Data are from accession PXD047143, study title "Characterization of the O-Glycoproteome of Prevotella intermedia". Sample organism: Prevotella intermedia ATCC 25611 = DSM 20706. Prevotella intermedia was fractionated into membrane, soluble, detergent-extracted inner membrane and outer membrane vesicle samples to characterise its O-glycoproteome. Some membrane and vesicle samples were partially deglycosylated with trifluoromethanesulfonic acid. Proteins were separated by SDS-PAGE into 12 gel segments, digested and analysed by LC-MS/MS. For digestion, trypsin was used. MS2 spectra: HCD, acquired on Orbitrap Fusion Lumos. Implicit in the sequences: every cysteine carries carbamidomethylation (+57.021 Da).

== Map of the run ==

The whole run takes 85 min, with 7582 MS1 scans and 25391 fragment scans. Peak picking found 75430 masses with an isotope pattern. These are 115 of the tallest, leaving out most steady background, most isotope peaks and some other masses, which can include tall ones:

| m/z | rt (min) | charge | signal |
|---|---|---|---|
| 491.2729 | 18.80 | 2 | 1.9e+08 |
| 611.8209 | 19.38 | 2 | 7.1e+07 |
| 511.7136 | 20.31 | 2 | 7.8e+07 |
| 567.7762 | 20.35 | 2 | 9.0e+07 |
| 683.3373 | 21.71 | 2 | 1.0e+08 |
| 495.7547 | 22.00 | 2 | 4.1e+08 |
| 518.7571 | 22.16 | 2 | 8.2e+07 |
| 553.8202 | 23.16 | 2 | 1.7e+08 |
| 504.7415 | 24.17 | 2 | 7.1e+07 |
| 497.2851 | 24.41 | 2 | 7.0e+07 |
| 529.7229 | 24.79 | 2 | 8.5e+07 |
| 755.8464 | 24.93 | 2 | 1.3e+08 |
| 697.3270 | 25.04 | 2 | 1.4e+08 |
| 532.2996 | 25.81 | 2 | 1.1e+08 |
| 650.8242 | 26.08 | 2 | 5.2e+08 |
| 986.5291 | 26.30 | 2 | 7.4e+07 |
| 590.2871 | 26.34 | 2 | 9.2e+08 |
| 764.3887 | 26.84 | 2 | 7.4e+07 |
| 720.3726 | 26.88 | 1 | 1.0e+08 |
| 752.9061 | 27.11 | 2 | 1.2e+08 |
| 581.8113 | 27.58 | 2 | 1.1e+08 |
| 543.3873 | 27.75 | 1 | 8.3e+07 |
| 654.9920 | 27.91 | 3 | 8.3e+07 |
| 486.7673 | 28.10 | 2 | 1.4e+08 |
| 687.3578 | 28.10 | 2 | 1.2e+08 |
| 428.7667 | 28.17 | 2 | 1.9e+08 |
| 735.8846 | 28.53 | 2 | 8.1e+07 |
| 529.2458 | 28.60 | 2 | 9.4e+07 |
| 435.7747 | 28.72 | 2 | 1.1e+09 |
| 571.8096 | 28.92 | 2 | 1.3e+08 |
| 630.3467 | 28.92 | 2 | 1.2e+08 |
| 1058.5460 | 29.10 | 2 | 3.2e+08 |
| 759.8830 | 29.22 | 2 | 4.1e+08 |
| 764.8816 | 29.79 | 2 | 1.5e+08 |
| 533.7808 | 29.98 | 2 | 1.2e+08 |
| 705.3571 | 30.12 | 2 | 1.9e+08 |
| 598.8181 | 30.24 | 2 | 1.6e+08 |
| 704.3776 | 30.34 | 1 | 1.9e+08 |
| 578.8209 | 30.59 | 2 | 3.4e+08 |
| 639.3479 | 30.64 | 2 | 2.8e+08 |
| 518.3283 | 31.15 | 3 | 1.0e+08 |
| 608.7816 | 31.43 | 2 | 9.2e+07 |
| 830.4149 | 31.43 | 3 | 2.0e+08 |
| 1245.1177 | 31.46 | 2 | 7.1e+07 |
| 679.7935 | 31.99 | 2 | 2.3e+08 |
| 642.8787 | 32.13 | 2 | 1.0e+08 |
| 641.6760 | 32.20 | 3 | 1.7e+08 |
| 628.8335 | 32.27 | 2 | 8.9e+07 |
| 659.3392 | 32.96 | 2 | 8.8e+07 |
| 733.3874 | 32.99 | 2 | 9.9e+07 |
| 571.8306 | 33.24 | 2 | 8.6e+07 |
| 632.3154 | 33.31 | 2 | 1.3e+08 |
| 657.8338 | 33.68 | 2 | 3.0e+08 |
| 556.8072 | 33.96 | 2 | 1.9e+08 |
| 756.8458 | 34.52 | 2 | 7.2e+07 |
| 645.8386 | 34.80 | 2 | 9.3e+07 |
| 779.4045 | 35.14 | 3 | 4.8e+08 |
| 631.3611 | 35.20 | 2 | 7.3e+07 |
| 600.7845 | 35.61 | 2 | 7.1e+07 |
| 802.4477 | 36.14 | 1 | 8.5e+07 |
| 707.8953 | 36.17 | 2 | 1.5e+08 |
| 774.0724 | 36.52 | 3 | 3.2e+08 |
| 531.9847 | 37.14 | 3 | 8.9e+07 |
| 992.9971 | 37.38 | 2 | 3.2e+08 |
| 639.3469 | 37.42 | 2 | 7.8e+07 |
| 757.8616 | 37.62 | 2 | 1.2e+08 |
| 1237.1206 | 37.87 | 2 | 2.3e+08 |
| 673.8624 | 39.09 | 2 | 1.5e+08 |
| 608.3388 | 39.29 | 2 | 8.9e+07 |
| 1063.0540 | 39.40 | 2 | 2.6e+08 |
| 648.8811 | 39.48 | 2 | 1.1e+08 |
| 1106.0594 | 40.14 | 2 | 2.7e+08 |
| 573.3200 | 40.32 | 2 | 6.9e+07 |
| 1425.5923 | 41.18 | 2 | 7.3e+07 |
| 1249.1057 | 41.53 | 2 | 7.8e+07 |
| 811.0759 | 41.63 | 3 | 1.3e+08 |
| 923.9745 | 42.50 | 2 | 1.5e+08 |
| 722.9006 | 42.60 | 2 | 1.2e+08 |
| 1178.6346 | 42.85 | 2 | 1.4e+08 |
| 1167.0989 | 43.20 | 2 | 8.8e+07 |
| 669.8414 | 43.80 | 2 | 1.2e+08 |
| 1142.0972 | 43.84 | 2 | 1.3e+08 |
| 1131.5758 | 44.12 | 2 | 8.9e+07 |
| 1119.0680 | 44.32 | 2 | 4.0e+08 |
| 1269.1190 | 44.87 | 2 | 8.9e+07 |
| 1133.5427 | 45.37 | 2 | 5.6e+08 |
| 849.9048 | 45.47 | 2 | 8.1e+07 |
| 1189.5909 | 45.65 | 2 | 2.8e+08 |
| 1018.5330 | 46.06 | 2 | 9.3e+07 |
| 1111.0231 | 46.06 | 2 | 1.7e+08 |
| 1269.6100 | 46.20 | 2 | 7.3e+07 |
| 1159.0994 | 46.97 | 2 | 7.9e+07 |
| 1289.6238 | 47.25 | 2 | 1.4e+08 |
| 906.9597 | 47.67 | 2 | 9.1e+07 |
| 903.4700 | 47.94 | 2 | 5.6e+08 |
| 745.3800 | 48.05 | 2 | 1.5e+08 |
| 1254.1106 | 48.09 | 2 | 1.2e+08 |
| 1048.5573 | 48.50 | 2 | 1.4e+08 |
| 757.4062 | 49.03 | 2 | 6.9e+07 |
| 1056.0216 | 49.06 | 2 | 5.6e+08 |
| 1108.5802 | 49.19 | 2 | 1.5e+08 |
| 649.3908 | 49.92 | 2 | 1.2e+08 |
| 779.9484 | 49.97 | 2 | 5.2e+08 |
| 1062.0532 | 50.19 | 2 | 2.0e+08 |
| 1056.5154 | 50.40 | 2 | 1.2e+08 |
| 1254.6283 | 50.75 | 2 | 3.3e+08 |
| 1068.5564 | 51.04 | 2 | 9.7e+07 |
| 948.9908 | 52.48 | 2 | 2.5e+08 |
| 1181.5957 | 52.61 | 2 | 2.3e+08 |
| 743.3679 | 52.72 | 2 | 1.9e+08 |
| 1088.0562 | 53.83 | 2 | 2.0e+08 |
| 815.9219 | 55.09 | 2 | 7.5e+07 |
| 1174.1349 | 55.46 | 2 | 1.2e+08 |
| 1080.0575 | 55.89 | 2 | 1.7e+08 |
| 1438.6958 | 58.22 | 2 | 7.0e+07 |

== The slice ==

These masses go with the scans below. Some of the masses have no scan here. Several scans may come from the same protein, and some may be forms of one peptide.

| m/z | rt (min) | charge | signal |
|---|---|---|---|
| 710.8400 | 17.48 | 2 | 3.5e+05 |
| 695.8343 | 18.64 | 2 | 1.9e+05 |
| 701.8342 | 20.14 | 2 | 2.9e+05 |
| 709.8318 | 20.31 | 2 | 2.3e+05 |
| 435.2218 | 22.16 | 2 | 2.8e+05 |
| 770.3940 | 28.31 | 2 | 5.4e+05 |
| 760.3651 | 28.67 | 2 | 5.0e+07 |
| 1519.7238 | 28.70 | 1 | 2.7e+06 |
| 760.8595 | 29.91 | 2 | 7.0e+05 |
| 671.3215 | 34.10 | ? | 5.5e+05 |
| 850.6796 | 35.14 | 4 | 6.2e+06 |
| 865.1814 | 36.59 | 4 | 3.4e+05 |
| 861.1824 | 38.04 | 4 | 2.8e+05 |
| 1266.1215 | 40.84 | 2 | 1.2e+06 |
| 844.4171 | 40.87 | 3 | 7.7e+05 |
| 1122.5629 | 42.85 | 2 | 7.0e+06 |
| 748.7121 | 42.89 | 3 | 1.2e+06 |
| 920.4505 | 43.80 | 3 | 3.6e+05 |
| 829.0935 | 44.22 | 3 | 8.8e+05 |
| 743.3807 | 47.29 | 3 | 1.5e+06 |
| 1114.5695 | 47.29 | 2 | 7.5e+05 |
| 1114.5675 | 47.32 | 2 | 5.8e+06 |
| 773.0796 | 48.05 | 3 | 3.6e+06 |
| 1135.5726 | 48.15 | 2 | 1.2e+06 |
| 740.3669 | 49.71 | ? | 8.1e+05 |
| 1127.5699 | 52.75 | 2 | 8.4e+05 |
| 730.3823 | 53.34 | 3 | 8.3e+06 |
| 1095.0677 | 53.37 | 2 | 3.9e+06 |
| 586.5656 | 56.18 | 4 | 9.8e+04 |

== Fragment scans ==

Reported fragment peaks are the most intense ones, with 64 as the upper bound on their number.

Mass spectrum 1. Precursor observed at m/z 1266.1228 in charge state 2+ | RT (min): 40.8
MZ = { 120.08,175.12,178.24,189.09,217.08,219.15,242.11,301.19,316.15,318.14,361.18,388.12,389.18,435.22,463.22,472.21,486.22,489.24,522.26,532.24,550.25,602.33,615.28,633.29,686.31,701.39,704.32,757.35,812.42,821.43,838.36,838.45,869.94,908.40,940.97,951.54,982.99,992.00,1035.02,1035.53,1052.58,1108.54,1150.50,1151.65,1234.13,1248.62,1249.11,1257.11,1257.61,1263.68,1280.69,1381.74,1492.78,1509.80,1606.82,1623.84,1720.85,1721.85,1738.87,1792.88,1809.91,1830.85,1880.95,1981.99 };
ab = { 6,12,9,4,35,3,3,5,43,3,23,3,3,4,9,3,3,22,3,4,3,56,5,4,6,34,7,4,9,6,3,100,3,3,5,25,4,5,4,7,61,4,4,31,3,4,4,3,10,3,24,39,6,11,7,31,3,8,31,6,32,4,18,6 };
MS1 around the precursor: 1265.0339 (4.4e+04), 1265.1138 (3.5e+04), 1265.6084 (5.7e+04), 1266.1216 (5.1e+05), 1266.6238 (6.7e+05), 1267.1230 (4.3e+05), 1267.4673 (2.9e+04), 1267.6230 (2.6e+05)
Ions assigned: y1 175.12, y3 361.18, y4 489.24, y5 602.33, y6 701.39, y7 838.45, y8 951.54, y9 1052.58, y10 1151.65, y11 1280.69, y12 1381.74, y13 1509.80, y14 1623.84, y14(2+) 812.42, y15 1738.87, y15(2+) 869.94, y16 1809.91, y17 1880.95, y17(2+) 940.97, y18 1981.99, y19(2+) 1035.02, y20(2+) 1108.54, b2 217.08, b3 316.15, b4 463.22, b5 550.25, b9 908.40, b11 1150.50, b17 1830.85, y4-NH3 472.21, y7-NH3 821.43, y11-NH3 1263.68, y13-NH3 1492.78, y14-NH3 1606.82, y15-H2O 1720.85, y15-NH3 1721.85, y16-NH3 1792.88, y18-NH3(2+) 982.99, b5-H2O 532.24, b6-H2O 633.29, b7-H2O 704.32, a2 189.09, a4 435.22, a5 522.26, prec-H2O(2+) 1257.11, prec-NH3(2+) 1257.61, imm(F) 120.08, y19(2+) M+1 1035.53
Best match: SEVFSTAADNQTEVTIHVLQGER
Reliability: near certain, 99%
Protein: Chaperone protein DnaK (dnaK, A0A2M8M852)

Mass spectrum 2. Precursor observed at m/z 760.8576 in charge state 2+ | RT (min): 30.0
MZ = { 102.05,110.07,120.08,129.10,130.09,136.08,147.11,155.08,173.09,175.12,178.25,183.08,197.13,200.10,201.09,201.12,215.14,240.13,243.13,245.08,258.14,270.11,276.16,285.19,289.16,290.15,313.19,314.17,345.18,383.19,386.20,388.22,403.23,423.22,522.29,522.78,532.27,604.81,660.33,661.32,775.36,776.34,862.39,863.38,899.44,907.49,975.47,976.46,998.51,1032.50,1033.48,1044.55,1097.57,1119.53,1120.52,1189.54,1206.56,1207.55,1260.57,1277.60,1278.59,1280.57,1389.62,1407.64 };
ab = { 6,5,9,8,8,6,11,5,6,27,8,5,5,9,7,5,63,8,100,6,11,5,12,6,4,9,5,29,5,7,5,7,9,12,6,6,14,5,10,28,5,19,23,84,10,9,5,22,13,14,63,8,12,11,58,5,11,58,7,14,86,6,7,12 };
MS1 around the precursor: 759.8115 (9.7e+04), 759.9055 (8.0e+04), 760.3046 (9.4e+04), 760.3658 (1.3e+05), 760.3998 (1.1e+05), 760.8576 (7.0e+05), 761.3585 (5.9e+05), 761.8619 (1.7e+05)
Ions assigned: y1 175.12, y2 290.15, y3 403.23, y4 532.27, y5 661.32, y6 776.34, y7 863.38, y8 976.46, y9 1033.48, y10 1120.52, y11 1207.55, y12 1278.59, y13 1407.64, b2 243.13, b3 314.17, y3-NH3 386.20, y11-H2O 1189.54, y12-H2O 1260.57, y13-H2O 1389.62, b4-H2O 383.19, a2 215.14, int EA-CO 173.09, int EA-H2O 183.08, int EA 201.09, int LS 201.12, int SGL-H2O 240.13, int DE 245.08, int SGL 258.14, int SSGL 345.18, imm(E) 102.05
Best match: IEASSGLSDEEIN[+0.9840]R
Reliability: very likely, 95%
Protein: Chaperone protein DnaK (dnaK, A0A2M8M852)

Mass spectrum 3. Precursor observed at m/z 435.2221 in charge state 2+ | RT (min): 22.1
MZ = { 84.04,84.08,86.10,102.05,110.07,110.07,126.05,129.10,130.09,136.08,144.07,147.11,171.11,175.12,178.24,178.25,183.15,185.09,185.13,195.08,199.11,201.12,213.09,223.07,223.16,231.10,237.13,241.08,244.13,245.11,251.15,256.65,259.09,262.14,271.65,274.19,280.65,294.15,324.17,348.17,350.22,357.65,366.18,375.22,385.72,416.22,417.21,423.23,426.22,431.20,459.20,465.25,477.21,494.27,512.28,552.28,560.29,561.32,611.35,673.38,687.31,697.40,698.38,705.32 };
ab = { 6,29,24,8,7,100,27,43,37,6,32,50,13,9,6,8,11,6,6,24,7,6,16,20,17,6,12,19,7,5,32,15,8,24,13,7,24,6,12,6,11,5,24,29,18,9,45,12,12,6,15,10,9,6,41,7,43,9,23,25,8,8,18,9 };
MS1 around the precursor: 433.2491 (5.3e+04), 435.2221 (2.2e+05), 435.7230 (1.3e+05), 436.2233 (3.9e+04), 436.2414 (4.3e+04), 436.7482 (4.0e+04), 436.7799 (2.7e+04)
Ions assigned: y1 147.11, y2 262.14, y3 375.22, y4 512.28, y4(2+) 256.65, y5 611.35, y6 698.38, b2 259.09, y1-H2O 129.10, y1-NH3 130.09, y2-H2O 244.13, y2-NH3 245.11, y4-H2O 494.27, b2-H2O 241.08, b4-H2O 477.21, b6-H2O 705.32, a1 144.07, a2 231.10, prec-H2O(2+) 426.22, int HL-CO 223.16, int VH 237.13, int HL 251.15, int SVH 324.17, int VHL 350.22, int HLD 366.18, int VHLD 465.25, imm(E-H2O) 84.04, imm(K-NH3) 84.08, imm(L/I) 86.10, imm(E) 102.05, imm(H) 110.07
Best match: [+42.0106]-ESVHLDK
Reliability: very likely, 85%
Other possibilities: something unlisted (long shot, 15%)
Protein: Isoleucine--tRNA ligase (ileS, A0A2M8TJS0)

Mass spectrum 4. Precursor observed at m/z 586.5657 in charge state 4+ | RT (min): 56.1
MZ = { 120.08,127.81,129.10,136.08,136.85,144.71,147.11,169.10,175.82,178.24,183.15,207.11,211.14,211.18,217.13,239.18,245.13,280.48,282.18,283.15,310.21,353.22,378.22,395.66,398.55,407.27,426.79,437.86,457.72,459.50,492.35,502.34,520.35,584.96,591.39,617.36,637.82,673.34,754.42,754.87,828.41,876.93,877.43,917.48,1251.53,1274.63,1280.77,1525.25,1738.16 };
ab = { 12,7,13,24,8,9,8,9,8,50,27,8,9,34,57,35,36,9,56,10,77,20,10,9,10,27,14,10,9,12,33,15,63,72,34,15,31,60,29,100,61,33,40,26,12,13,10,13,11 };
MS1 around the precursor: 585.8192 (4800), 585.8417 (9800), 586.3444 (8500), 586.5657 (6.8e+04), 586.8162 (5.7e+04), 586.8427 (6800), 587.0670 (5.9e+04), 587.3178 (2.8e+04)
Ions assigned: y1 147.11, y5 502.34, y6 617.36, y7 754.42, y8 917.48, y11 1274.63, y11(2+) 637.82, y12(2+) 673.34, y13(2+) 754.87, y14(2+) 828.41, y15(2+) 876.93, y15(3+) 584.96, b2 239.18, b3 310.21, b4 407.27, b5 520.35, b6 591.39, y1-H2O 129.10, a2 211.18, a5 492.35, int AP 169.10, int PL-CO 183.15, int PL 211.14, int PF-CO 217.13, int PF 245.13, int APL 282.18, int APLA 353.22, imm(F) 120.08, imm(Y) 136.08, y15(2+) M+1 877.43
Best match: [+26.0157]-LVAPLAPFYADELYHDLGGKK
Reliability: very likely, 85%
Other possibilities: something unlisted (long shot, 15%)
Protein: Isoleucine--tRNA ligase (ileS, A0A2M8TJS0)

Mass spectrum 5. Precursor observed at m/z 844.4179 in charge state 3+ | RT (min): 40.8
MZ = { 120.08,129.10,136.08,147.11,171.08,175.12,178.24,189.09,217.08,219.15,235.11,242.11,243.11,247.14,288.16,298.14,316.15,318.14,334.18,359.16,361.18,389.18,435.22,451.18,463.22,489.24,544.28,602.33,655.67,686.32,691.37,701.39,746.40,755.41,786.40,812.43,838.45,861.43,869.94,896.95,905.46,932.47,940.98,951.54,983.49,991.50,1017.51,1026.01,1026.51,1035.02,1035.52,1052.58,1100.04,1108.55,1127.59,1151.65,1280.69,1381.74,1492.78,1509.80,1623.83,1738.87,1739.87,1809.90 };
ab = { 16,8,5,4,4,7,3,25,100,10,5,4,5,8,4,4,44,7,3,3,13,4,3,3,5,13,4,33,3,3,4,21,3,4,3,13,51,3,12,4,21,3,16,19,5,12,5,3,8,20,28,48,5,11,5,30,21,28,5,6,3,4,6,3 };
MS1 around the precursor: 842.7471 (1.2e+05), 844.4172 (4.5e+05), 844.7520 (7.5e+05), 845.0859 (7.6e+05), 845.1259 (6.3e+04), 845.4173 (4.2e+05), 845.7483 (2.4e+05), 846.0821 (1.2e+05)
The same neutral mass as scan 1, in a different charge state and at about the same time. Shared peaks include that scan's y14, y14(2+), y15, y15(2+), y16, y17(2+), y19(2+) and y20(2+).
Ions assigned: y1 175.12, y3 361.18, y4 489.24, y5 602.33, y6 701.39, y7 838.45, y8 951.54, y9 1052.58, y10 1151.65, y11 1280.69, y12 1381.74, y12(2+) 691.37, y13 1509.80, y13(2+) 755.41, y14 1623.83, y14(2+) 812.43, y15 1738.87, y15(2+) 869.94, y16 1809.90, y16(2+) 905.46, y17(2+) 940.98, y18(2+) 991.50, y19(2+) 1035.02, y20(2+) 1108.55, b2 217.08, b3 316.15, b4 463.22, y13-NH3 1492.78, y13-H2O(2+) 746.40, y15-NH3(2+) 861.43, y16-NH3(2+) 896.95, y17-NH3(2+) 932.47, y19-H2O(2+) 1026.01, y19-NH3(2+) 1026.51, y20-NH3(2+) 1100.04, b3-H2O 298.14, a2 189.09, a3 288.16, a4 435.22, int VF-CO 219.15, int FS 235.11, int NQ 243.11, int VF 247.14, int VFS 334.18, int QTE 359.16, imm(F) 120.08, y19(2+) M+1 1035.52, y15 M+1 1739.87
Best match: SEVFSTAADNQTEVTIHVLQGER
Reliability: near certain, 99%
Protein: Chaperone protein DnaK (dnaK, A0A2M8M852)

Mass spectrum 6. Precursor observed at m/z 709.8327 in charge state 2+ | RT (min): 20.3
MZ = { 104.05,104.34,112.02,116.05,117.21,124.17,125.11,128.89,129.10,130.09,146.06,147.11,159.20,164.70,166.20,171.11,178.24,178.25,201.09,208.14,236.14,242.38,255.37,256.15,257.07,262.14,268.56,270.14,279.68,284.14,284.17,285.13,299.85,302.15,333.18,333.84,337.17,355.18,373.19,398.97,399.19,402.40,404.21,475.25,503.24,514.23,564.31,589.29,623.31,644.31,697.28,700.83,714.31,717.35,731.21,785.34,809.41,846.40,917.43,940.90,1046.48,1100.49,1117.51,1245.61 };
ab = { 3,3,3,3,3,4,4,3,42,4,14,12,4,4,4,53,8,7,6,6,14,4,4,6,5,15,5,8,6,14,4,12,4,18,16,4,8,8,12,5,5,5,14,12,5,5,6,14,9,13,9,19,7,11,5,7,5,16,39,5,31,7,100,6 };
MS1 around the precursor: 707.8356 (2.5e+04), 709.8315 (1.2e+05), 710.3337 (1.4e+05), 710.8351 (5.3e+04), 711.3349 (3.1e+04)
Ions assigned: y1 147.11, y2 262.14, y3 333.18, y4 404.21, y5 475.25, y6 589.29, y7 717.35, y8 846.40, y9 917.43, y10 1046.48, y11 1117.51, y12 1245.61, y12(2+) 623.31, b2 302.15, b3 373.19, y1-H2O 129.10, y1-NH3 130.09, y11-NH3 1100.49, b2-H2O 284.14, b2-NH3 285.13, b3-H2O 355.18, a1 146.06, prec-H2O(2+) 700.83, int AE 201.09, imm(M) 104.05
Best match: [+42.0106]-MKAEAEQNAAADK
Reliability: very likely, 85%
Other possibilities: something unlisted (long shot, 15%)
Protein: Chaperone protein DnaK (dnaK, A0A2M8M852)

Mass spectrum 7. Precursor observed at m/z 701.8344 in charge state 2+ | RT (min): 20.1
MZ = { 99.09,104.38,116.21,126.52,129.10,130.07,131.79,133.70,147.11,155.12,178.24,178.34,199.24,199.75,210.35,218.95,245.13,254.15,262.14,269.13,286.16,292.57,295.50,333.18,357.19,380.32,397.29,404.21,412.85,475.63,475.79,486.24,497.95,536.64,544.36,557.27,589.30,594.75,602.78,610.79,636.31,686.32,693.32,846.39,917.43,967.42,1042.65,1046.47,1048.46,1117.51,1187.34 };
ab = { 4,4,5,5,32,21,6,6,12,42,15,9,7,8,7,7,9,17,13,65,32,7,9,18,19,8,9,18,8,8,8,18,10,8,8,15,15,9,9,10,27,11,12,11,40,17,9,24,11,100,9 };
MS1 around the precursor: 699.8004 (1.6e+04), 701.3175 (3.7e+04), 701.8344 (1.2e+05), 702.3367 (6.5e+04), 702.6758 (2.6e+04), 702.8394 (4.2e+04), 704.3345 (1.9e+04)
Relative to scan 6, this peptide measures about 16.00 Da lighter. Recurring here: scan 6's y2, y3, y4, y6, y8, y9, y10 and y11. Moved by the same mass: scan 6's b2 to 286.16, b3 to 357.19.
Ions assigned: y1 147.11, y2 262.14, y3 333.18, y4 404.21, y6 589.30, y8 846.39, y9 917.43, y10 1046.47, y11 1117.51, b2 286.16, b3 357.19, b4 486.24, b5 557.27, b6 686.32, y1-H2O 129.10, b2-NH3 269.13, a1 130.07, prec-NH3(2+) 693.32
Best match: [+26.0157]-MKAEAEQNAAADK
Reliability: likely, 80%
Other possibilities: something unlisted (long shot, 20%)
Protein: Chaperone protein DnaK (dnaK, A0A2M8M852), if the peptide is right

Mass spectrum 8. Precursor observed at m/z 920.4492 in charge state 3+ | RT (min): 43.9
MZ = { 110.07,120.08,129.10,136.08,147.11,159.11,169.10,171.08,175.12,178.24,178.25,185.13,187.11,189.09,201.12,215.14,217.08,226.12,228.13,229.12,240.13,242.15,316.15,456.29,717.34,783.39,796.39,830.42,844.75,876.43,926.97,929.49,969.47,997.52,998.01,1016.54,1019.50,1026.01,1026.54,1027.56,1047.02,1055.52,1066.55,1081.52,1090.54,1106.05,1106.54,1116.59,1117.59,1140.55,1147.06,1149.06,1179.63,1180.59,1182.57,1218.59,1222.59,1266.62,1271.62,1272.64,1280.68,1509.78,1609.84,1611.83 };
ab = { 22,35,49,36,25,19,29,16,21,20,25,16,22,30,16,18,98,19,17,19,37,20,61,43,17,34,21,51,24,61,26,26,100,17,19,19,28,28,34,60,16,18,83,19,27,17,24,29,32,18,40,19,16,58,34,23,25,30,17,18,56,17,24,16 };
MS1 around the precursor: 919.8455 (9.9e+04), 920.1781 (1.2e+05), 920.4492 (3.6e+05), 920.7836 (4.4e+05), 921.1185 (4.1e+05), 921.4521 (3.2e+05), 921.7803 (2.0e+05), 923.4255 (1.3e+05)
Against scan 5, the neutral mass is about 228.09 Da heavier. Shared peaks include that scan's b2 and b3. Shifted by that mass: scan 5's y4 to 717.34 (y6 here), y5 to 830.42 (y7 here), y6 to 929.49 (y8 here), y7 to 1066.55 (y9 here), y8 to 1179.63 (y10 here).
Ions assigned: y6 717.34, y7 830.42, y8 929.49, y9 1066.55, y10 1179.63, y11 1280.68, y14 1609.84, y18(2+) 1019.50, y21(2+) 1149.06, y22(2+) 1222.59, b2 217.08, b3 316.15, y21-NH3(2+) 1140.55, a2 189.09, imm(H) 110.07, imm(F) 120.08
Best match: SEVFSTAADNQTEVTIHVLQGERPM
Reliability: very likely, 90%
Protein: Chaperone protein DnaK (dnaK, A0A2M8M852)

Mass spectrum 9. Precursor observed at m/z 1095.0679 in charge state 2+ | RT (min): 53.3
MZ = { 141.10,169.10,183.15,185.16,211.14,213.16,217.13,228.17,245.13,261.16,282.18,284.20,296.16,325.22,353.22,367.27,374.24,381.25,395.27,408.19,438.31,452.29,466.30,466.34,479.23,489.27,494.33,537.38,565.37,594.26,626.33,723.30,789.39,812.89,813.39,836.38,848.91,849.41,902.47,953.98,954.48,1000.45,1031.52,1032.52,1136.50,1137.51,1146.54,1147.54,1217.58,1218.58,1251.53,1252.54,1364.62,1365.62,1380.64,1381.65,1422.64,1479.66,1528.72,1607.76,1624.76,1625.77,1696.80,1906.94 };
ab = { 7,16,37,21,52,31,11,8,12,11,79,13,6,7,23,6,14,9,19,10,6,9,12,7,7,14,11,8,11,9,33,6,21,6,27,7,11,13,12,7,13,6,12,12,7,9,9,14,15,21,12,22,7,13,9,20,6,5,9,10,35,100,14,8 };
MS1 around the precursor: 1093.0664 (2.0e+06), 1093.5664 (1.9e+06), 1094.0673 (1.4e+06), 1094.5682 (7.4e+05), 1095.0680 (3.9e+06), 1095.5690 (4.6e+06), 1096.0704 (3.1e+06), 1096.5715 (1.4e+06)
Ions assigned: y3 261.16, y4 374.24, y5 489.27, y6 626.33, y7 789.39, y8 902.47, y9 1031.52, y10 1146.54, y11 1217.58, y12 1380.64, y14 1624.76, y14(2+) 812.89, b2 213.16, b3 284.20, b4 381.25, b5 494.33, b6 565.37, a2 185.16, a5 466.34, a6 537.38, int APL 282.18, int APLA 353.22, int PFY 408.19, int APFY 479.23, int PFYAD 594.26, int PFYADE 723.30, y9 M+1 1032.52, y11 M+1 1218.58
Best match: LVAPLAPFYADELYHDLGGK
Reliability: near certain, 99%
Protein: Isoleucine--tRNA ligase (ileS, A0A2M8TJS0)

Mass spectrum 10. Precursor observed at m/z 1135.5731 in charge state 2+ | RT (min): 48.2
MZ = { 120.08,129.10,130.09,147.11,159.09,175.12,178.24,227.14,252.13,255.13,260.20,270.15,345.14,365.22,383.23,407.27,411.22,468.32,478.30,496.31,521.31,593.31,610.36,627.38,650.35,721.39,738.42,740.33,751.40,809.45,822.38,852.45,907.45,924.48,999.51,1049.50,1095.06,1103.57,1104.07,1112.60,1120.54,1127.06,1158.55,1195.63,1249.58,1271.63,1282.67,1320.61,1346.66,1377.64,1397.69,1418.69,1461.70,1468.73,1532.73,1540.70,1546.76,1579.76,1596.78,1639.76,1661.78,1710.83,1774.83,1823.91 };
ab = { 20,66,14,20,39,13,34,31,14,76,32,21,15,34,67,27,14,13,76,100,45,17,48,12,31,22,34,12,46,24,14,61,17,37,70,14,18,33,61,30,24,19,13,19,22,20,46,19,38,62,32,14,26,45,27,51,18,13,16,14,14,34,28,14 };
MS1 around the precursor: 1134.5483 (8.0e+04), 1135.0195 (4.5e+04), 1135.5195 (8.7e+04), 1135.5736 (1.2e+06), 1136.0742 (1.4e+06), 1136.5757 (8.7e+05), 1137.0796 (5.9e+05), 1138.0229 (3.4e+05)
Ions assigned: y1 147.11, y2 260.20, y3 407.27, y4 521.31, y5 650.35, y6 751.40, y7 852.45, y8 999.51, y9 1112.60, y11 1346.66, y12 1461.70, y13 1532.73, y15 1774.83, b2 255.13, b3 383.23, b4 496.31, b5 610.36, b6 738.42, b7 809.45, b8 924.48, b10 1158.55, b11 1271.63, b12 1418.69, y1-H2O 129.10, y1-NH3 130.09, y10-CH4SO 1195.63, y11-CH4SO 1282.67, y12-CH4SO 1397.69, y13-CH4SO 1468.73, y14-CH4SO 1596.78, y15-CH4SO 1710.83, y16-CH4SO 1823.91, b3-H2O 365.22, b4-H2O 478.30, b6-NH3 721.39, b8-NH3 907.45, a2 227.14, a4 468.32, prec-CH4SO(2+) 1103.57, prec-NH3(2+) 1127.06, int TEN 345.14, imm(F) 120.08, prec-CH4SO(2+) M+1 1104.07
Best match: [+26.0157]-IDKLNQADSM[+15.9949]IFTTENFLK
Reliability: likely, 80%
Other possibilities: something unlisted (long shot, 20%)
Protein: Chaperone protein DnaK (dnaK, A0A2M8M852), if the peptide is right

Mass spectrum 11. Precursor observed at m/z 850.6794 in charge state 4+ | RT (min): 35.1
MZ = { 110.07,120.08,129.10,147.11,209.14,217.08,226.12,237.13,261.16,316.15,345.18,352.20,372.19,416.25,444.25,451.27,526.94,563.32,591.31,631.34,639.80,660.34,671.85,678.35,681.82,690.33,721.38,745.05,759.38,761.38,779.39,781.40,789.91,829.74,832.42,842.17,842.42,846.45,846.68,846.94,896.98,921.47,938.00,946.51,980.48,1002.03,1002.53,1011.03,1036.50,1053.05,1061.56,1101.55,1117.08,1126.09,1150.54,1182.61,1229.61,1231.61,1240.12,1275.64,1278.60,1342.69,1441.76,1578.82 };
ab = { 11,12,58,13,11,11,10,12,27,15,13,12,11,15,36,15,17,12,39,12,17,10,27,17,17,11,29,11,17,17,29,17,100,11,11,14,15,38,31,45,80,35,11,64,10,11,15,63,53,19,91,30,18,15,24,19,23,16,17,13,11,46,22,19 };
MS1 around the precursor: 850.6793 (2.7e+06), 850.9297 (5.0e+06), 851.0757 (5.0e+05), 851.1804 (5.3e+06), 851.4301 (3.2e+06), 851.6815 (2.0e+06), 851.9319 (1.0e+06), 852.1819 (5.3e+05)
Ions assigned: y1 147.11, y2 261.16, y7 759.38, y10 1101.55, y11 1229.61, y12 1342.69, y12(2+) 671.85, y13 1441.76, y13(2+) 721.38, y14 1578.82, y14(2+) 789.91, y14(3+) 526.94, y16(2+) 896.98, y17(2+) 946.51, y17(3+) 631.34, y18(2+) 1011.03, y19(2+) 1061.56, y21(2+) 1182.61, y22(2+) 1240.12, y23(2+) 1275.64, b3 345.18, b4 444.25, b5 591.31, b6 678.35, b7 779.39, b9 921.47, b10 1036.50, b11 1150.54, b12 1278.60, b12(2+) 639.80, b13(2+) 690.33, y1-H2O 129.10, y3-NH3 372.19, y14-NH3(2+) 781.40, y17-NH3(2+) 938.00, y18-H2O(2+) 1002.03, y18-NH3(2+) 1002.53, y19-NH3(2+) 1053.05, y20-NH3(2+) 1117.08, y22-NH3(2+) 1231.61, b6-H2O 660.34, b7-H2O 761.38, b8-H2O 832.42, b13-NH3(2+) 681.82, a4 416.25, a5 563.32, int HV-CO 209.14, int SE 217.08, int HV 237.13, int SEV 316.15, int TIH 352.20, int VTIH 451.27, imm(H) 110.07, imm(F) 120.08
Best match: KSEVFSTAADNQTEVTIHVLQGERPMAAQNK
Reliability: near certain, 99%
Protein: Chaperone protein DnaK (dnaK, A0A2M8M852)

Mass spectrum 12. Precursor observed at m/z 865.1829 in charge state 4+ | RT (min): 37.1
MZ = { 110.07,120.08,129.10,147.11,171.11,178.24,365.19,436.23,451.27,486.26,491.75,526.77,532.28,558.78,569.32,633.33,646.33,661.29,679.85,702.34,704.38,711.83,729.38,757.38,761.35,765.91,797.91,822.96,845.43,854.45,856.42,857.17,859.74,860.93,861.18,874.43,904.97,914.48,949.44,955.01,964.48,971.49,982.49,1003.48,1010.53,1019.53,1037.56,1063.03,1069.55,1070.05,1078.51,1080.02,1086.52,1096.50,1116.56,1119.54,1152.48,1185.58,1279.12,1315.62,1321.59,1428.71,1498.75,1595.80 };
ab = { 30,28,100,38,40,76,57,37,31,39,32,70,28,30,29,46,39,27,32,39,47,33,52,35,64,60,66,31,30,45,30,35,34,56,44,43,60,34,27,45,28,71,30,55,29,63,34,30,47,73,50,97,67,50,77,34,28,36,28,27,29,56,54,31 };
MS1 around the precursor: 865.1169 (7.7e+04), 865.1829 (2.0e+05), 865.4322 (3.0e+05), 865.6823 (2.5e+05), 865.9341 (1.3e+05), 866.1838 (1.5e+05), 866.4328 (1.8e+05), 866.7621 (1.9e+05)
Ions assigned: y1 147.11, y12(2+) 679.85, y13(2+) 729.38, y14(2+) 797.91, y14(3+) 532.28, y15(2+) 854.45, y16(2+) 904.97, y19(2+) 1069.55, b1 171.11, b4 486.26, b5 633.33, b10 1078.51, y1-H2O 129.10, y14-CH4SO(2+) 765.91, y19-CH4SO(2+) 1037.56, b8-H2O 874.43, prec-NH3(4+) 860.93, int VTIH 451.27, imm(H) 110.07, imm(F) 120.08, prec-NH3(4+) M+1 861.18, y19(2+) M+1 1070.05
Best match: [+42.0106]-KSEVFSTAADNQTEVTIHVLQGERPM[+15.9949]AAQNK
Reliability: long shot, 35%
Other possibilities: something unlisted (likely, 65%)
Protein: Chaperone protein DnaK (dnaK, A0A2M8M852), if the peptide is right

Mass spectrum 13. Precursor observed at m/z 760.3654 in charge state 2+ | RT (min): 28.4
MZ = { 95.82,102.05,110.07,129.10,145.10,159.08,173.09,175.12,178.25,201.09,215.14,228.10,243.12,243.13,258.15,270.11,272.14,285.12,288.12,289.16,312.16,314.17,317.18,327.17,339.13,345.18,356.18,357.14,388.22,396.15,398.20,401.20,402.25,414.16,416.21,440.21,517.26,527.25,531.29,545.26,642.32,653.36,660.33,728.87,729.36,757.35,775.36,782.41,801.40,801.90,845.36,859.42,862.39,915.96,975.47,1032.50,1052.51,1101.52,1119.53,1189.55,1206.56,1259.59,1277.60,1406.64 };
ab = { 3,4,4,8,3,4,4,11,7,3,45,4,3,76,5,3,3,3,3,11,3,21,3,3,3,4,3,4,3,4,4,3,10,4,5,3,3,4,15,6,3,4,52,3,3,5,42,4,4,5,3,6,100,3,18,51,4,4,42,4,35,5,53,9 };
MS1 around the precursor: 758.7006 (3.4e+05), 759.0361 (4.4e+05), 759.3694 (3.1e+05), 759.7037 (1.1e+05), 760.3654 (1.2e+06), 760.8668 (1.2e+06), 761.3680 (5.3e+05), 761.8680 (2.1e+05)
Relative to scan 2, this peptide measures about 0.98 Da lighter. The peaks in common include that scan's b2, b3 and y1. Moved by the same mass: that scan's y2 to 289.16, y3 to 402.25, y4 to 531.29, y5 to 660.33, y6 to 775.36.
Ions assigned: y1 175.12, y2 289.16, y3 402.25, y4 531.29, y5 660.33, y6 775.36, y7 862.39, y8 975.47, y9 1032.50, y10 1119.53, y11 1206.56, y12 1277.60, y13 1406.64, b2 243.13, b3 314.17, b4 401.20, b6 545.26, y2-NH3 272.14, y5-H2O 642.32, y6-H2O 757.35, y7-NH3 845.36, y10-H2O 1101.52, y12-H2O 1259.59, b6-H2O 527.25, a2 215.14, a6 517.26, int AS 159.08, int EA-CO 173.09, int EA 201.09, int SGL 258.15, int EAS-H2O 270.11, int EAS 288.12, int SSGL 345.18, imm(E) 102.05
Best match: IEASSGLSDEEINR
Reliability: near certain, 99%
Protein: Chaperone protein DnaK (dnaK, A0A2M8M852)

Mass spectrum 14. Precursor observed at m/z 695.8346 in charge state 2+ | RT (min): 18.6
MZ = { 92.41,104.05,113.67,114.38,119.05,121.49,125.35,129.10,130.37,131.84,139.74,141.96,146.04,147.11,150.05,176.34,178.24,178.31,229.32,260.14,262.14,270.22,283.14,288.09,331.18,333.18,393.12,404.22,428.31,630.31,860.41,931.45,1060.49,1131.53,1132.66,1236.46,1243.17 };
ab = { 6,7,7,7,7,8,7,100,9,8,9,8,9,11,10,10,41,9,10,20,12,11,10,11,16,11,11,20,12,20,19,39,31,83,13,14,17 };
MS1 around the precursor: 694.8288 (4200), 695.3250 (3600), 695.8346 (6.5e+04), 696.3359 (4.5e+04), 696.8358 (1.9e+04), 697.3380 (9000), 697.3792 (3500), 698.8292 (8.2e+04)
Compared with scan 6, this peptide measures about 28.00 Da lighter. Recurring here: scan 6's y1, y2, y3 and y4.
Ions assigned: y1 147.11, y2 262.14, y3 333.18, y4 404.22, y8 860.41, y9 931.45, y10 1060.49, y11 1131.53, y12(2+) 630.31, b2 260.14, b3 331.18, y1-H2O 129.10, imm(M) 104.05
Best match: MKAEAE[+14.0157]QNAAADK
Reliability: very likely, 85%
Other possibilities: something unlisted (long shot, 15%)
Protein: Chaperone protein DnaK (dnaK, A0A2M8M852)

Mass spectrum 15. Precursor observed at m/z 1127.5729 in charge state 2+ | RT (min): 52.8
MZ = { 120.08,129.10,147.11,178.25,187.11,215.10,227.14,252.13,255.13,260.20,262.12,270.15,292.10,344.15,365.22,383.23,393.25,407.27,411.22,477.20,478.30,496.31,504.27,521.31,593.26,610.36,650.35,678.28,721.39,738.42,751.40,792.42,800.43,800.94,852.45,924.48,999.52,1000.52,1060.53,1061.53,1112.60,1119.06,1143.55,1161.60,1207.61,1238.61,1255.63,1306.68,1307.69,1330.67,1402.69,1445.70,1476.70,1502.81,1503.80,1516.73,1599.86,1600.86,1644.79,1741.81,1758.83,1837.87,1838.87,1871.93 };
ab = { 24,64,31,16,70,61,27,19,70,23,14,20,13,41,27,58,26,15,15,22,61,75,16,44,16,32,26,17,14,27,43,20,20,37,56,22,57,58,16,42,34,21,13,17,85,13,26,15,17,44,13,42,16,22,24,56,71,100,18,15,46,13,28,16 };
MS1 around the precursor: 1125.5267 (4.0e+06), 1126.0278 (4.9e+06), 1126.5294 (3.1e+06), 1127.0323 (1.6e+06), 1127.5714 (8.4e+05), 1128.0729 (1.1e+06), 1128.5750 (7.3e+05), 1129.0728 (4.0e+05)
Ions assigned: y1 147.11, y2 260.20, y3 407.27, y4 521.31, y5 650.35, y6 751.40, y7 852.45, y8 999.52, y9 1112.60, y11 1330.67, y12 1445.70, y13 1516.73, y14 1644.79, y15 1758.83, y16 1871.93, y17(2+) 1000.52, b2 255.13, b3 383.23, b4 496.31, b5 610.36, b6 738.42, b8 924.48, b11 1255.63, b12 1402.69, y1-H2O 129.10, y15-NH3 1741.81, b3-H2O 365.22, b4-H2O 478.30, b6-NH3 721.39, b7-NH3 792.42, b11-NH3 1238.61, a2 227.14, prec-NH3(2+) 1119.06, int NF 262.12, imm(F) 120.08
Best match: [+26.0157]-IDKLNQADSMIFTTENFLK
Reliability: very likely, 85%
Other possibilities: something unlisted (long shot, 15%)
Protein: Chaperone protein DnaK (dnaK, A0A2M8M852)

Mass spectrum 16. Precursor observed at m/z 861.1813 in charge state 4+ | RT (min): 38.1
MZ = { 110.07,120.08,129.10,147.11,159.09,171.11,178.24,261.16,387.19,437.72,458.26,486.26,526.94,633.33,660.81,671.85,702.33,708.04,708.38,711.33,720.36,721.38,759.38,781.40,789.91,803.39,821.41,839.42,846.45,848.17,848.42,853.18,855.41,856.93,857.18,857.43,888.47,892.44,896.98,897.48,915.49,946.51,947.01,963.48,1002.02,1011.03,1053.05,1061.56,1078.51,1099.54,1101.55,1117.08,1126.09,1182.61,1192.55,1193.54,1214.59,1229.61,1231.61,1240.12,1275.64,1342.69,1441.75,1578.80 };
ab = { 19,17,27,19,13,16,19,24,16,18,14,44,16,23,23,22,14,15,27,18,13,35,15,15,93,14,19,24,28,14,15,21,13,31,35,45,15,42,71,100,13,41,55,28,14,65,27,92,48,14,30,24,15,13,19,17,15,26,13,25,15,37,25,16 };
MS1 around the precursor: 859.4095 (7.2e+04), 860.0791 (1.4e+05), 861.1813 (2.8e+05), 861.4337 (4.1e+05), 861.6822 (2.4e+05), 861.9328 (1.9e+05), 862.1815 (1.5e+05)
Relative to scan 11, this peptide measures about 42.01 Da heavier. Shared peaks include scan 11's y14(3+), y16(2+), y17(2+), y18(2+), y19(2+), y21(2+), y22(2+) and y23(2+). Moved by the same mass: that scan's b3 to 387.19, b4 to 486.26, b5 to 633.33, b6 to 720.36, b7 to 821.41.
Ions assigned: y1 147.11, y2 261.16, y7 759.38, y8 915.49, y10 1101.55, y11 1229.61, y12 1342.69, y12(2+) 671.85, y13 1441.75, y13(2+) 721.38, y14 1578.80, y14(2+) 789.91, y14(3+) 526.94, y15(2+) 846.45, y16(2+) 896.98, y17(2+) 946.51, y18(2+) 1011.03, y19(2+) 1061.56, y19(3+) 708.04, y21(2+) 1182.61, y22(2+) 1240.12, y23(2+) 1275.64, b1 171.11, b3 387.19, b4 486.26, b5 633.33, b6 720.36, b7 821.41, b8 892.44, b9 963.48, b10 1078.51, b11 1192.55, b12(2+) 660.81, b13(2+) 711.33, y1-H2O 129.10, y14-NH3(2+) 781.40, y16-NH3(2+) 888.47, y18-H2O(2+) 1002.02, y19-NH3(2+) 1053.05, y20-NH3(2+) 1117.08, y22-NH3(2+) 1231.61, b7-H2O 803.39, b8-H2O(2+) 437.72, b13-H2O(2+) 702.33, a4 458.26, prec-NH3(4+) 856.93, imm(H) 110.07, imm(F) 120.08, y19(3+) M+1 708.38, prec-NH3(4+) M+1 857.18, prec-NH3(4+) M+2 857.43, y16(2+) M+1 897.48, y17(2+) M+1 947.01
Best match: [+42.0106]-KSEVFSTAADNQTEVTIHVLQGERPMAAQNK
Reliability: likely, 75%
Other possibilities: something unlisted (long shot, 25%)
Protein: Chaperone protein DnaK (dnaK, A0A2M8M852), if the peptide is right

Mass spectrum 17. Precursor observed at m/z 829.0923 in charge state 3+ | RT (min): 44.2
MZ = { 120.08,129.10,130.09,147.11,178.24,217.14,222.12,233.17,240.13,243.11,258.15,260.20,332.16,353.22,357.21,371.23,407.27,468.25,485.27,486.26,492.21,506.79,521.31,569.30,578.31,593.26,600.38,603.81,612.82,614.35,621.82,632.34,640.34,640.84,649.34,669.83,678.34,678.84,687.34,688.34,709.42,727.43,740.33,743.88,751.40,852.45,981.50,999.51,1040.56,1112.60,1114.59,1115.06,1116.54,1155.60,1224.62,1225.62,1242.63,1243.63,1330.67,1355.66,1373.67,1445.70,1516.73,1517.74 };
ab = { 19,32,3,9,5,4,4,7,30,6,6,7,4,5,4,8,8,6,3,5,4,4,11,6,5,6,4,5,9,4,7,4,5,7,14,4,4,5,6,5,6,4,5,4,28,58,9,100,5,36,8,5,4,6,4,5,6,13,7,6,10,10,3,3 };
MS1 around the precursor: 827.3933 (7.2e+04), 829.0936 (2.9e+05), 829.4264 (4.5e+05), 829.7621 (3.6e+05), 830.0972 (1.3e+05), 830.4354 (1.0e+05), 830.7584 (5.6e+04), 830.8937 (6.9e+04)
Relative to scan 15, the neutral mass is about 231.12 Da heavier. Recurring here: that scan's y4, y6, y7, y8, y9, y11, y12 and y13. Moved by the same mass: that scan's b2 to 486.26 (b4 here), b3 to 614.35 (b5 here), b4 to 727.43 (b6 here), b8 to 1155.60 (b10 here).
Ions assigned: y1 147.11, y2 260.20, y3 407.27, y4 521.31, y6 751.40, y7 852.45, y8 999.51, y9 1112.60, y10 1243.63, y11 1330.67, y12 1445.70, y13 1516.73, b2 258.15, b3 371.23, b4 486.26, b5 614.35, b6 727.43, b8(2+) 485.27, b10 1155.60, b10(2+) 578.31, b11 1242.63, b11(2+) 621.82, b12 1373.67, b12(2+) 687.34, b13(2+) 743.88, y1-H2O 129.10, y1-NH3 130.09, y5-H2O 632.34, y8-H2O 981.50, b2-H2O 240.13, b3-H2O 353.22, b4-H2O 468.25, b6-H2O 709.42, b10-H2O(2+) 569.30, b11-H2O 1224.62, b11-H2O(2+) 612.82, b12-H2O 1355.66, b12-H2O(2+) 678.34, int NQ 243.11, int SMI 332.16, int KID 357.21, int TENF 492.21, imm(F) 120.08, b11-H2O M+1 1225.62, y13 M+1 1517.74
Best match: EKIDKLNQADSMIFTTENFLK
Reliability: near certain, 99%
Protein: Chaperone protein DnaK (dnaK, A0A2M8M852)

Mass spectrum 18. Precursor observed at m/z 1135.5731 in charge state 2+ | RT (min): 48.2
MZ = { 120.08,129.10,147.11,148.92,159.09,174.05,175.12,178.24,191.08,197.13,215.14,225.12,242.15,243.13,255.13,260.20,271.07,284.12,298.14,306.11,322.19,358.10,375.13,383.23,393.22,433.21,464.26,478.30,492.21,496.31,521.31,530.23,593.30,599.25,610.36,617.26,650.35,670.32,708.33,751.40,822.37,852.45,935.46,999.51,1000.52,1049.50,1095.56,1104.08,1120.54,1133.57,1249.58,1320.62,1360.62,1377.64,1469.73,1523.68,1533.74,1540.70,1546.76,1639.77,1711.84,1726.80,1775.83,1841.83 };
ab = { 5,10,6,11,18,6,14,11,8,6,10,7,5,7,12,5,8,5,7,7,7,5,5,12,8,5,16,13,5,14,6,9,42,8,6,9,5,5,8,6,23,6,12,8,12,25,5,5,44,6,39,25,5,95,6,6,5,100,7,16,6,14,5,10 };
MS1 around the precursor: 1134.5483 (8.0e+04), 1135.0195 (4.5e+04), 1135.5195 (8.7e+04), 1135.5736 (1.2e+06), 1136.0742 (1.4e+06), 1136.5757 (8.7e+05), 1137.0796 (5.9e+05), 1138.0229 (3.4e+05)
Against scan 15, the neutral mass is about 16.00 Da heavier. Shared peaks include scan 15's b5, y1, y2, y4, y5, y6, y7 and y8.
Ions assigned: y1 147.11, y2 260.20, y4 521.31, y5 650.35, y6 751.40, y7 852.45, y8 999.51, b2 255.13, b3 383.23, b4 496.31, b5 610.36, y1-H2O 129.10, y16-H2O(2+) 935.46, b4-H2O 478.30, imm(F) 120.08
Best match: [+26.0157]-IDKLNQADSM[+15.9949]IFTTENFLK
Reliability: very likely, 85%
Other possibilities: something unlisted (long shot, 15%)
Protein: Chaperone protein DnaK (dnaK, A0A2M8M852)

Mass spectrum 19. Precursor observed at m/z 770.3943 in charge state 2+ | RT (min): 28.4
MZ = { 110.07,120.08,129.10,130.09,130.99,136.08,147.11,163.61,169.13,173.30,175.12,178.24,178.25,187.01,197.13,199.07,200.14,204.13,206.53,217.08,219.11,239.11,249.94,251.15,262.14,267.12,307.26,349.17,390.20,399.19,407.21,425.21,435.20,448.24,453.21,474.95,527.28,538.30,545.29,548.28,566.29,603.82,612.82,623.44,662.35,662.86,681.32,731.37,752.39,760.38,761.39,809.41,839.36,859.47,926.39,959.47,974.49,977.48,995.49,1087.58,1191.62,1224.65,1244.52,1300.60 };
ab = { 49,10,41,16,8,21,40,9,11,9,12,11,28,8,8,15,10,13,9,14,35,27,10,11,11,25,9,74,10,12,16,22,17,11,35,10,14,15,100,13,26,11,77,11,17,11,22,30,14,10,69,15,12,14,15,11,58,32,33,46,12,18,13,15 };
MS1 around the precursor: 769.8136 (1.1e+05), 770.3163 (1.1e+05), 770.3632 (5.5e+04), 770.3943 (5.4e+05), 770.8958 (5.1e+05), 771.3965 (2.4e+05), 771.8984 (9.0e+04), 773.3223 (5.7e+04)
Ions assigned: y1 147.11, y2 262.14, y3 349.17, y4 448.24, y5 545.29, y6 731.37, y7 859.47, y8 974.49, y9 1087.58, y10 1224.65, y10(2+) 612.82, b2 217.08, b4 453.21, b5 566.29, b6 681.32, b7 809.41, b8 995.49, b10 1191.62, y1-H2O 129.10, y1-NH3 130.09, y5-H2O 527.28, y10-H2O(2+) 603.82, b2-H2O 199.07, b4-H2O 435.20, b5-H2O 548.28, b8-H2O 977.48, a4 425.21, a5 538.30, prec-H2O(2+) 761.39, int PV-CO 169.13, int PV 197.13, int HL 251.15, int PVSD 399.19, imm(H) 110.07
Best match: ESVHLDKWPVSDK
Reliability: near certain, 99%
Protein: Isoleucine--tRNA ligase (ileS, A0A2M8TJS0)

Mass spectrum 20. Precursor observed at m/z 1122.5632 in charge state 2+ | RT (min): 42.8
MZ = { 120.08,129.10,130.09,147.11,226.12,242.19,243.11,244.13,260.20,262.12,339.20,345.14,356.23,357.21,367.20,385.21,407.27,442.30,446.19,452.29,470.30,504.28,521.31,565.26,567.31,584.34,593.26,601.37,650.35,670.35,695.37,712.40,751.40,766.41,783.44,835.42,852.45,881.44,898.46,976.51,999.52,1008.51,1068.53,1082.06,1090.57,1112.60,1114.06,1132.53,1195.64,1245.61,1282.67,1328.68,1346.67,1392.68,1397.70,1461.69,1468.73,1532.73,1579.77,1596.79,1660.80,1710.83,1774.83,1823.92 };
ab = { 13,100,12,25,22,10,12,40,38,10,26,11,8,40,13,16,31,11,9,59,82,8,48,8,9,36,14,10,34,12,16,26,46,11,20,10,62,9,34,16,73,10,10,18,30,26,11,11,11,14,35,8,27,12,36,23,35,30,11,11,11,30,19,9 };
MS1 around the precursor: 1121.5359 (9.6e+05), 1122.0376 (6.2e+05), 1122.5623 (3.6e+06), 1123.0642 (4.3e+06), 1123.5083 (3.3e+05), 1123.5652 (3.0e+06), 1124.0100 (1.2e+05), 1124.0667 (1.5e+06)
Against scan 18, the neutral mass is about 26.02 Da lighter. Shared peaks include scan 18's y1, y2, y4, y5, y6, y7 and y8. Shifted by that mass: scan 18's b3 to 357.21, b4 to 470.30, b5 to 584.34.
Ions assigned: y1 147.11, y2 260.20, y3 407.27, y4 521.31, y5 650.35, y6 751.40, y7 852.45, y8 999.52, y9 1112.60, y11 1346.67, y12 1461.69, y13 1532.73, y14 1660.80, y15 1774.83, y17(2+) 1008.51, b3 357.21, b4 470.30, b5 584.34, b6 712.40, b7 783.44, b8 898.46, b10 1132.53, b11 1245.61, b12 1392.68, y1-H2O 129.10, y1-NH3 130.09, y2-H2O 242.19, y4-NH3 504.28, y7-NH3 835.42, y10-CH4SO 1195.64, y11-CH4SO 1282.67, y12-CH4SO 1397.70, y13-CH4SO 1468.73, y14-CH4SO 1596.79, y15-CH4SO 1710.83, y16-CH4SO 1823.92, y17-CH4SO(2+) 976.51, b3-H2O 339.20, b4-H2O 452.29, b5-NH3 567.31, b6-NH3 695.37, b7-NH3 766.41, b8-NH3 881.44, b10-CH4SO 1068.53, b12-CH4SO 1328.68, a4 442.30, prec-CH4SO(2+) 1090.57, prec-NH3(2+) 1114.06, int NQ 243.11, int DK 244.13, int NF 262.12, int TEN 345.14, int KLN 356.23, int TTEN 446.19, imm(F) 120.08
Best match: IDKLNQADSM[+15.9949]IFTTENFLK
Reliability: near certain, 99%
Protein: Chaperone protein DnaK (dnaK, A0A2M8M852)

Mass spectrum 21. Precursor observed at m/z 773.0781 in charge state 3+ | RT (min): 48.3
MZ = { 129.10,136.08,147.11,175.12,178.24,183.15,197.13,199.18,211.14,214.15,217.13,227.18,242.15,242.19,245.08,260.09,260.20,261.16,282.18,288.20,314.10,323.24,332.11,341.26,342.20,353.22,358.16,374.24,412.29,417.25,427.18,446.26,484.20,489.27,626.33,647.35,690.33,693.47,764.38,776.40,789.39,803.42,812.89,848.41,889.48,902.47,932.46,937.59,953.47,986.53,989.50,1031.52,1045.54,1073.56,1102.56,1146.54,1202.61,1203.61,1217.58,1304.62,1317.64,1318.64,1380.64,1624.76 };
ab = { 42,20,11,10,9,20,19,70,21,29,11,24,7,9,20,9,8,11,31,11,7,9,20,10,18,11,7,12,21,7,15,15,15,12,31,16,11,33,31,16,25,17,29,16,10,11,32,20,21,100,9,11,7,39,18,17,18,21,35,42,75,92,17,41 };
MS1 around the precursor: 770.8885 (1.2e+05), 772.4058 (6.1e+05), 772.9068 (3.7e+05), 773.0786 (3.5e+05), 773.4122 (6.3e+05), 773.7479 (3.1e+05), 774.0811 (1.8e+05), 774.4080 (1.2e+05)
Against scan 9, the neutral mass is about 128.09 Da heavier. Recurring here: that scan's y7, y8, y9, y10, y11, y12, y14 and y14(2+). Moved by the same mass: scan 9's b2 to 341.26 (b3 here), b3 to 412.29 (b4 here), b6 to 693.47 (b7 here).
Ions assigned: y1 147.11, y3 261.16, y4 374.24, y5 489.27, y6 626.33, y7 789.39, y8 902.47, y9 1031.52, y10 1146.54, y11 1217.58, y12 1380.64, y14 1624.76, y14(2+) 812.89, y15(2+) 848.41, y17(2+) 953.47, b2 242.19, b3 341.26, b4 412.29, b7 693.47, b9 937.59, y1-H2O 129.10, b3-H2O 323.24, int APL 282.18, int APLA 353.22, int DEL 358.16, imm(Y) 136.08
Best match: KLVAPLAPFYADELYHDLGGK
Reliability: near certain, 99%
Protein: Isoleucine--tRNA ligase (ileS, A0A2M8TJS0)

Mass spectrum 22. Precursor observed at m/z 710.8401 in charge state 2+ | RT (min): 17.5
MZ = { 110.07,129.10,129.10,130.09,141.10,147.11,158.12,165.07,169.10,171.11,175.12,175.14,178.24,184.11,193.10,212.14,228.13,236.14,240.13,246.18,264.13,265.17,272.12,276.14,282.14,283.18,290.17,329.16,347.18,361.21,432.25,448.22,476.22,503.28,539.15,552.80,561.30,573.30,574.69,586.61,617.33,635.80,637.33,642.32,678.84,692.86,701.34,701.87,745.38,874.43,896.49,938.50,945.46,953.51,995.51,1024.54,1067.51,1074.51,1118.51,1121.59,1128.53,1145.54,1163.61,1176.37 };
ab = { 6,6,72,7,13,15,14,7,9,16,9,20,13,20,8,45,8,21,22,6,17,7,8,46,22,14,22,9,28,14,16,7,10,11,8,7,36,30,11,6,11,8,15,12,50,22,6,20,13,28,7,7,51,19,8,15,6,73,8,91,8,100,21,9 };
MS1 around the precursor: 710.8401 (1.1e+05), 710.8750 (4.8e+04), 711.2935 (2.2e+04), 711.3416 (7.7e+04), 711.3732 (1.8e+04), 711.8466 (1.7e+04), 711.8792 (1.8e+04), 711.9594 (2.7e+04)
Ions assigned: -
Best match: not identified

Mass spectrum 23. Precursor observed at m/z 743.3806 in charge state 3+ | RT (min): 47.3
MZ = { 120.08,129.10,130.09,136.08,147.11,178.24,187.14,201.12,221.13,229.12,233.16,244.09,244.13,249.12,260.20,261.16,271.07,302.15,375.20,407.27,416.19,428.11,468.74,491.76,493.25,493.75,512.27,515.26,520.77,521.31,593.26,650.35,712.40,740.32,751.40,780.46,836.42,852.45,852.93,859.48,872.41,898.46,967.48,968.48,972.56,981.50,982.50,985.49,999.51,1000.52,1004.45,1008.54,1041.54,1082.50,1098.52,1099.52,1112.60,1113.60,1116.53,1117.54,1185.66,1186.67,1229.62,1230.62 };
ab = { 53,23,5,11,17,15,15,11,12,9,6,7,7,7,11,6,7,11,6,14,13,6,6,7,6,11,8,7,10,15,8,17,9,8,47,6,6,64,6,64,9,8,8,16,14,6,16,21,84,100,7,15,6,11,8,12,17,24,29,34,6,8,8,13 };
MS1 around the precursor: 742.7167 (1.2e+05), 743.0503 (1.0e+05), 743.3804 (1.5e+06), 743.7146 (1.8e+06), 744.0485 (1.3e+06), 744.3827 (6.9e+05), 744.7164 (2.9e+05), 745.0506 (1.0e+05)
Relative to scan 20, this peptide measures about 15.99 Da lighter. Recurring here: that scan's y2, y3, y4, y5, y6, y7, y8 and y9. Shifted by that mass, divided by the ion's charge: scan 20's b10 to 1116.53, b11 to 1229.62, y17(2+) to 1000.52.
Ions assigned: y1 147.11, y2 260.20, y3 407.27, y4 521.31, y4(2+) 261.16, y5 650.35, y6 751.40, y7 852.45, y8 999.51, y9 1112.60, y17(2+) 1000.52, b2 229.12, b6 712.40, b8 898.46, b9 985.49, b9(2+) 493.25, b10 1116.53, b11 1229.62, y1-H2O 129.10, y1-NH3 130.09, y8-H2O 981.50, b9-H2O 967.48, b10-H2O 1098.52, b10-NH3 1099.52, a2 201.12, int FT-CO 221.13, int EN 244.09, int DK 244.13, int FT 249.12, int NFL 375.20, imm(F) 120.08, b10 M+1 1117.54
Best match: IDKLNQADSMIFTTENFLK
Reliability: near certain, 99%
Protein: Chaperone protein DnaK (dnaK, A0A2M8M852)

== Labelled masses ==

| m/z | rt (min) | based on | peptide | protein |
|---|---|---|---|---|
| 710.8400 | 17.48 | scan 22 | unknown | - |
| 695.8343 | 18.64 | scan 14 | MKAEAE[+14.0157]QNAAADK | dnaK |
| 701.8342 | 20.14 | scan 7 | [+26.0157]-MKAEAEQNAAADK (uncertain) | dnaK, if the peptide is right |
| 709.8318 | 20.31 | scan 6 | [+42.0106]-MKAEAEQNAAADK | dnaK |
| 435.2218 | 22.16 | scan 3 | [+42.0106]-ESVHLDK | ileS |
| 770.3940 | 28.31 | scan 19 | ESVHLDKWPVSDK | ileS |
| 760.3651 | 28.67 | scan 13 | IEASSGLSDEEINR | dnaK |
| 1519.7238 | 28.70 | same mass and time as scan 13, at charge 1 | IEASSGLSDEEINR | dnaK |
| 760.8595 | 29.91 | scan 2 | IEASSGLSDEEIN[+0.9840]R | dnaK |
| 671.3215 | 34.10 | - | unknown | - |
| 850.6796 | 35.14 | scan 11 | KSEVFSTAADNQTEVTIHVLQGERPMAAQNK | dnaK |
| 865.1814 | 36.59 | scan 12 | [+42.0106]-KSEVFSTAADNQTEVTIHVLQGERPM[+15.9949]AAQNK (only a guess) | dnaK, if the peptide is right |
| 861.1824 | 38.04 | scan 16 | [+42.0106]-KSEVFSTAADNQTEVTIHVLQGERPMAAQNK (uncertain) | dnaK, if the peptide is right |
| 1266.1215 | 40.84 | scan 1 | SEVFSTAADNQTEVTIHVLQGER | dnaK |
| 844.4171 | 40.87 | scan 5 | SEVFSTAADNQTEVTIHVLQGER | dnaK |
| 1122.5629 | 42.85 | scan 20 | IDKLNQADSM[+15.9949]IFTTENFLK | dnaK |
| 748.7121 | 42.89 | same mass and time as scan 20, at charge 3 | IDKLNQADSM[+15.9949]IFTTENFLK | dnaK |
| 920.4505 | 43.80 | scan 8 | SEVFSTAADNQTEVTIHVLQGERPM | dnaK |
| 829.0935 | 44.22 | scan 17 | EKIDKLNQADSMIFTTENFLK | dnaK |
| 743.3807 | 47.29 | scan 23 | IDKLNQADSMIFTTENFLK | dnaK |
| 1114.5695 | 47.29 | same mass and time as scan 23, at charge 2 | IDKLNQADSMIFTTENFLK | dnaK |
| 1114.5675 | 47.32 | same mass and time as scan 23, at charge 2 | IDKLNQADSMIFTTENFLK | dnaK |
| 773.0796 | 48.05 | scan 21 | KLVAPLAPFYADELYHDLGGK | ileS |
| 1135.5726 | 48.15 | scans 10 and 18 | [+26.0157]-IDKLNQADSM[+15.9949]IFTTENFLK | dnaK |
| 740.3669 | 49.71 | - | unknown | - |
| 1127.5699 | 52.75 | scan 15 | [+26.0157]-IDKLNQADSMIFTTENFLK | dnaK |
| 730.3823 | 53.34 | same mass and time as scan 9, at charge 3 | LVAPLAPFYADELYHDLGGK | ileS |
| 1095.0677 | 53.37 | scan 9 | LVAPLAPFYADELYHDLGGK | ileS |
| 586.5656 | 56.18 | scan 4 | [+26.0157]-LVAPLAPFYADELYHDLGGKK | ileS |

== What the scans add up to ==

- Scans 1, 2, 5, 6, 8, 11, 13, 14, 15, 17, 18, 20 and 23: 7 peptides of Chaperone protein DnaK (dnaK, A0A2M8M852). These scans cover residues 417-447, 496-522 and 526-546 of its 633 residues. Scans 7, 10, 12 and 16 may belong here too.
- Scans 3, 4, 9, 19 and 21: 5 peptides of Isoleucine--tRNA ligase (ileS, A0A2M8TJS0). These scans cover residues 940-974 of its 1222 residues.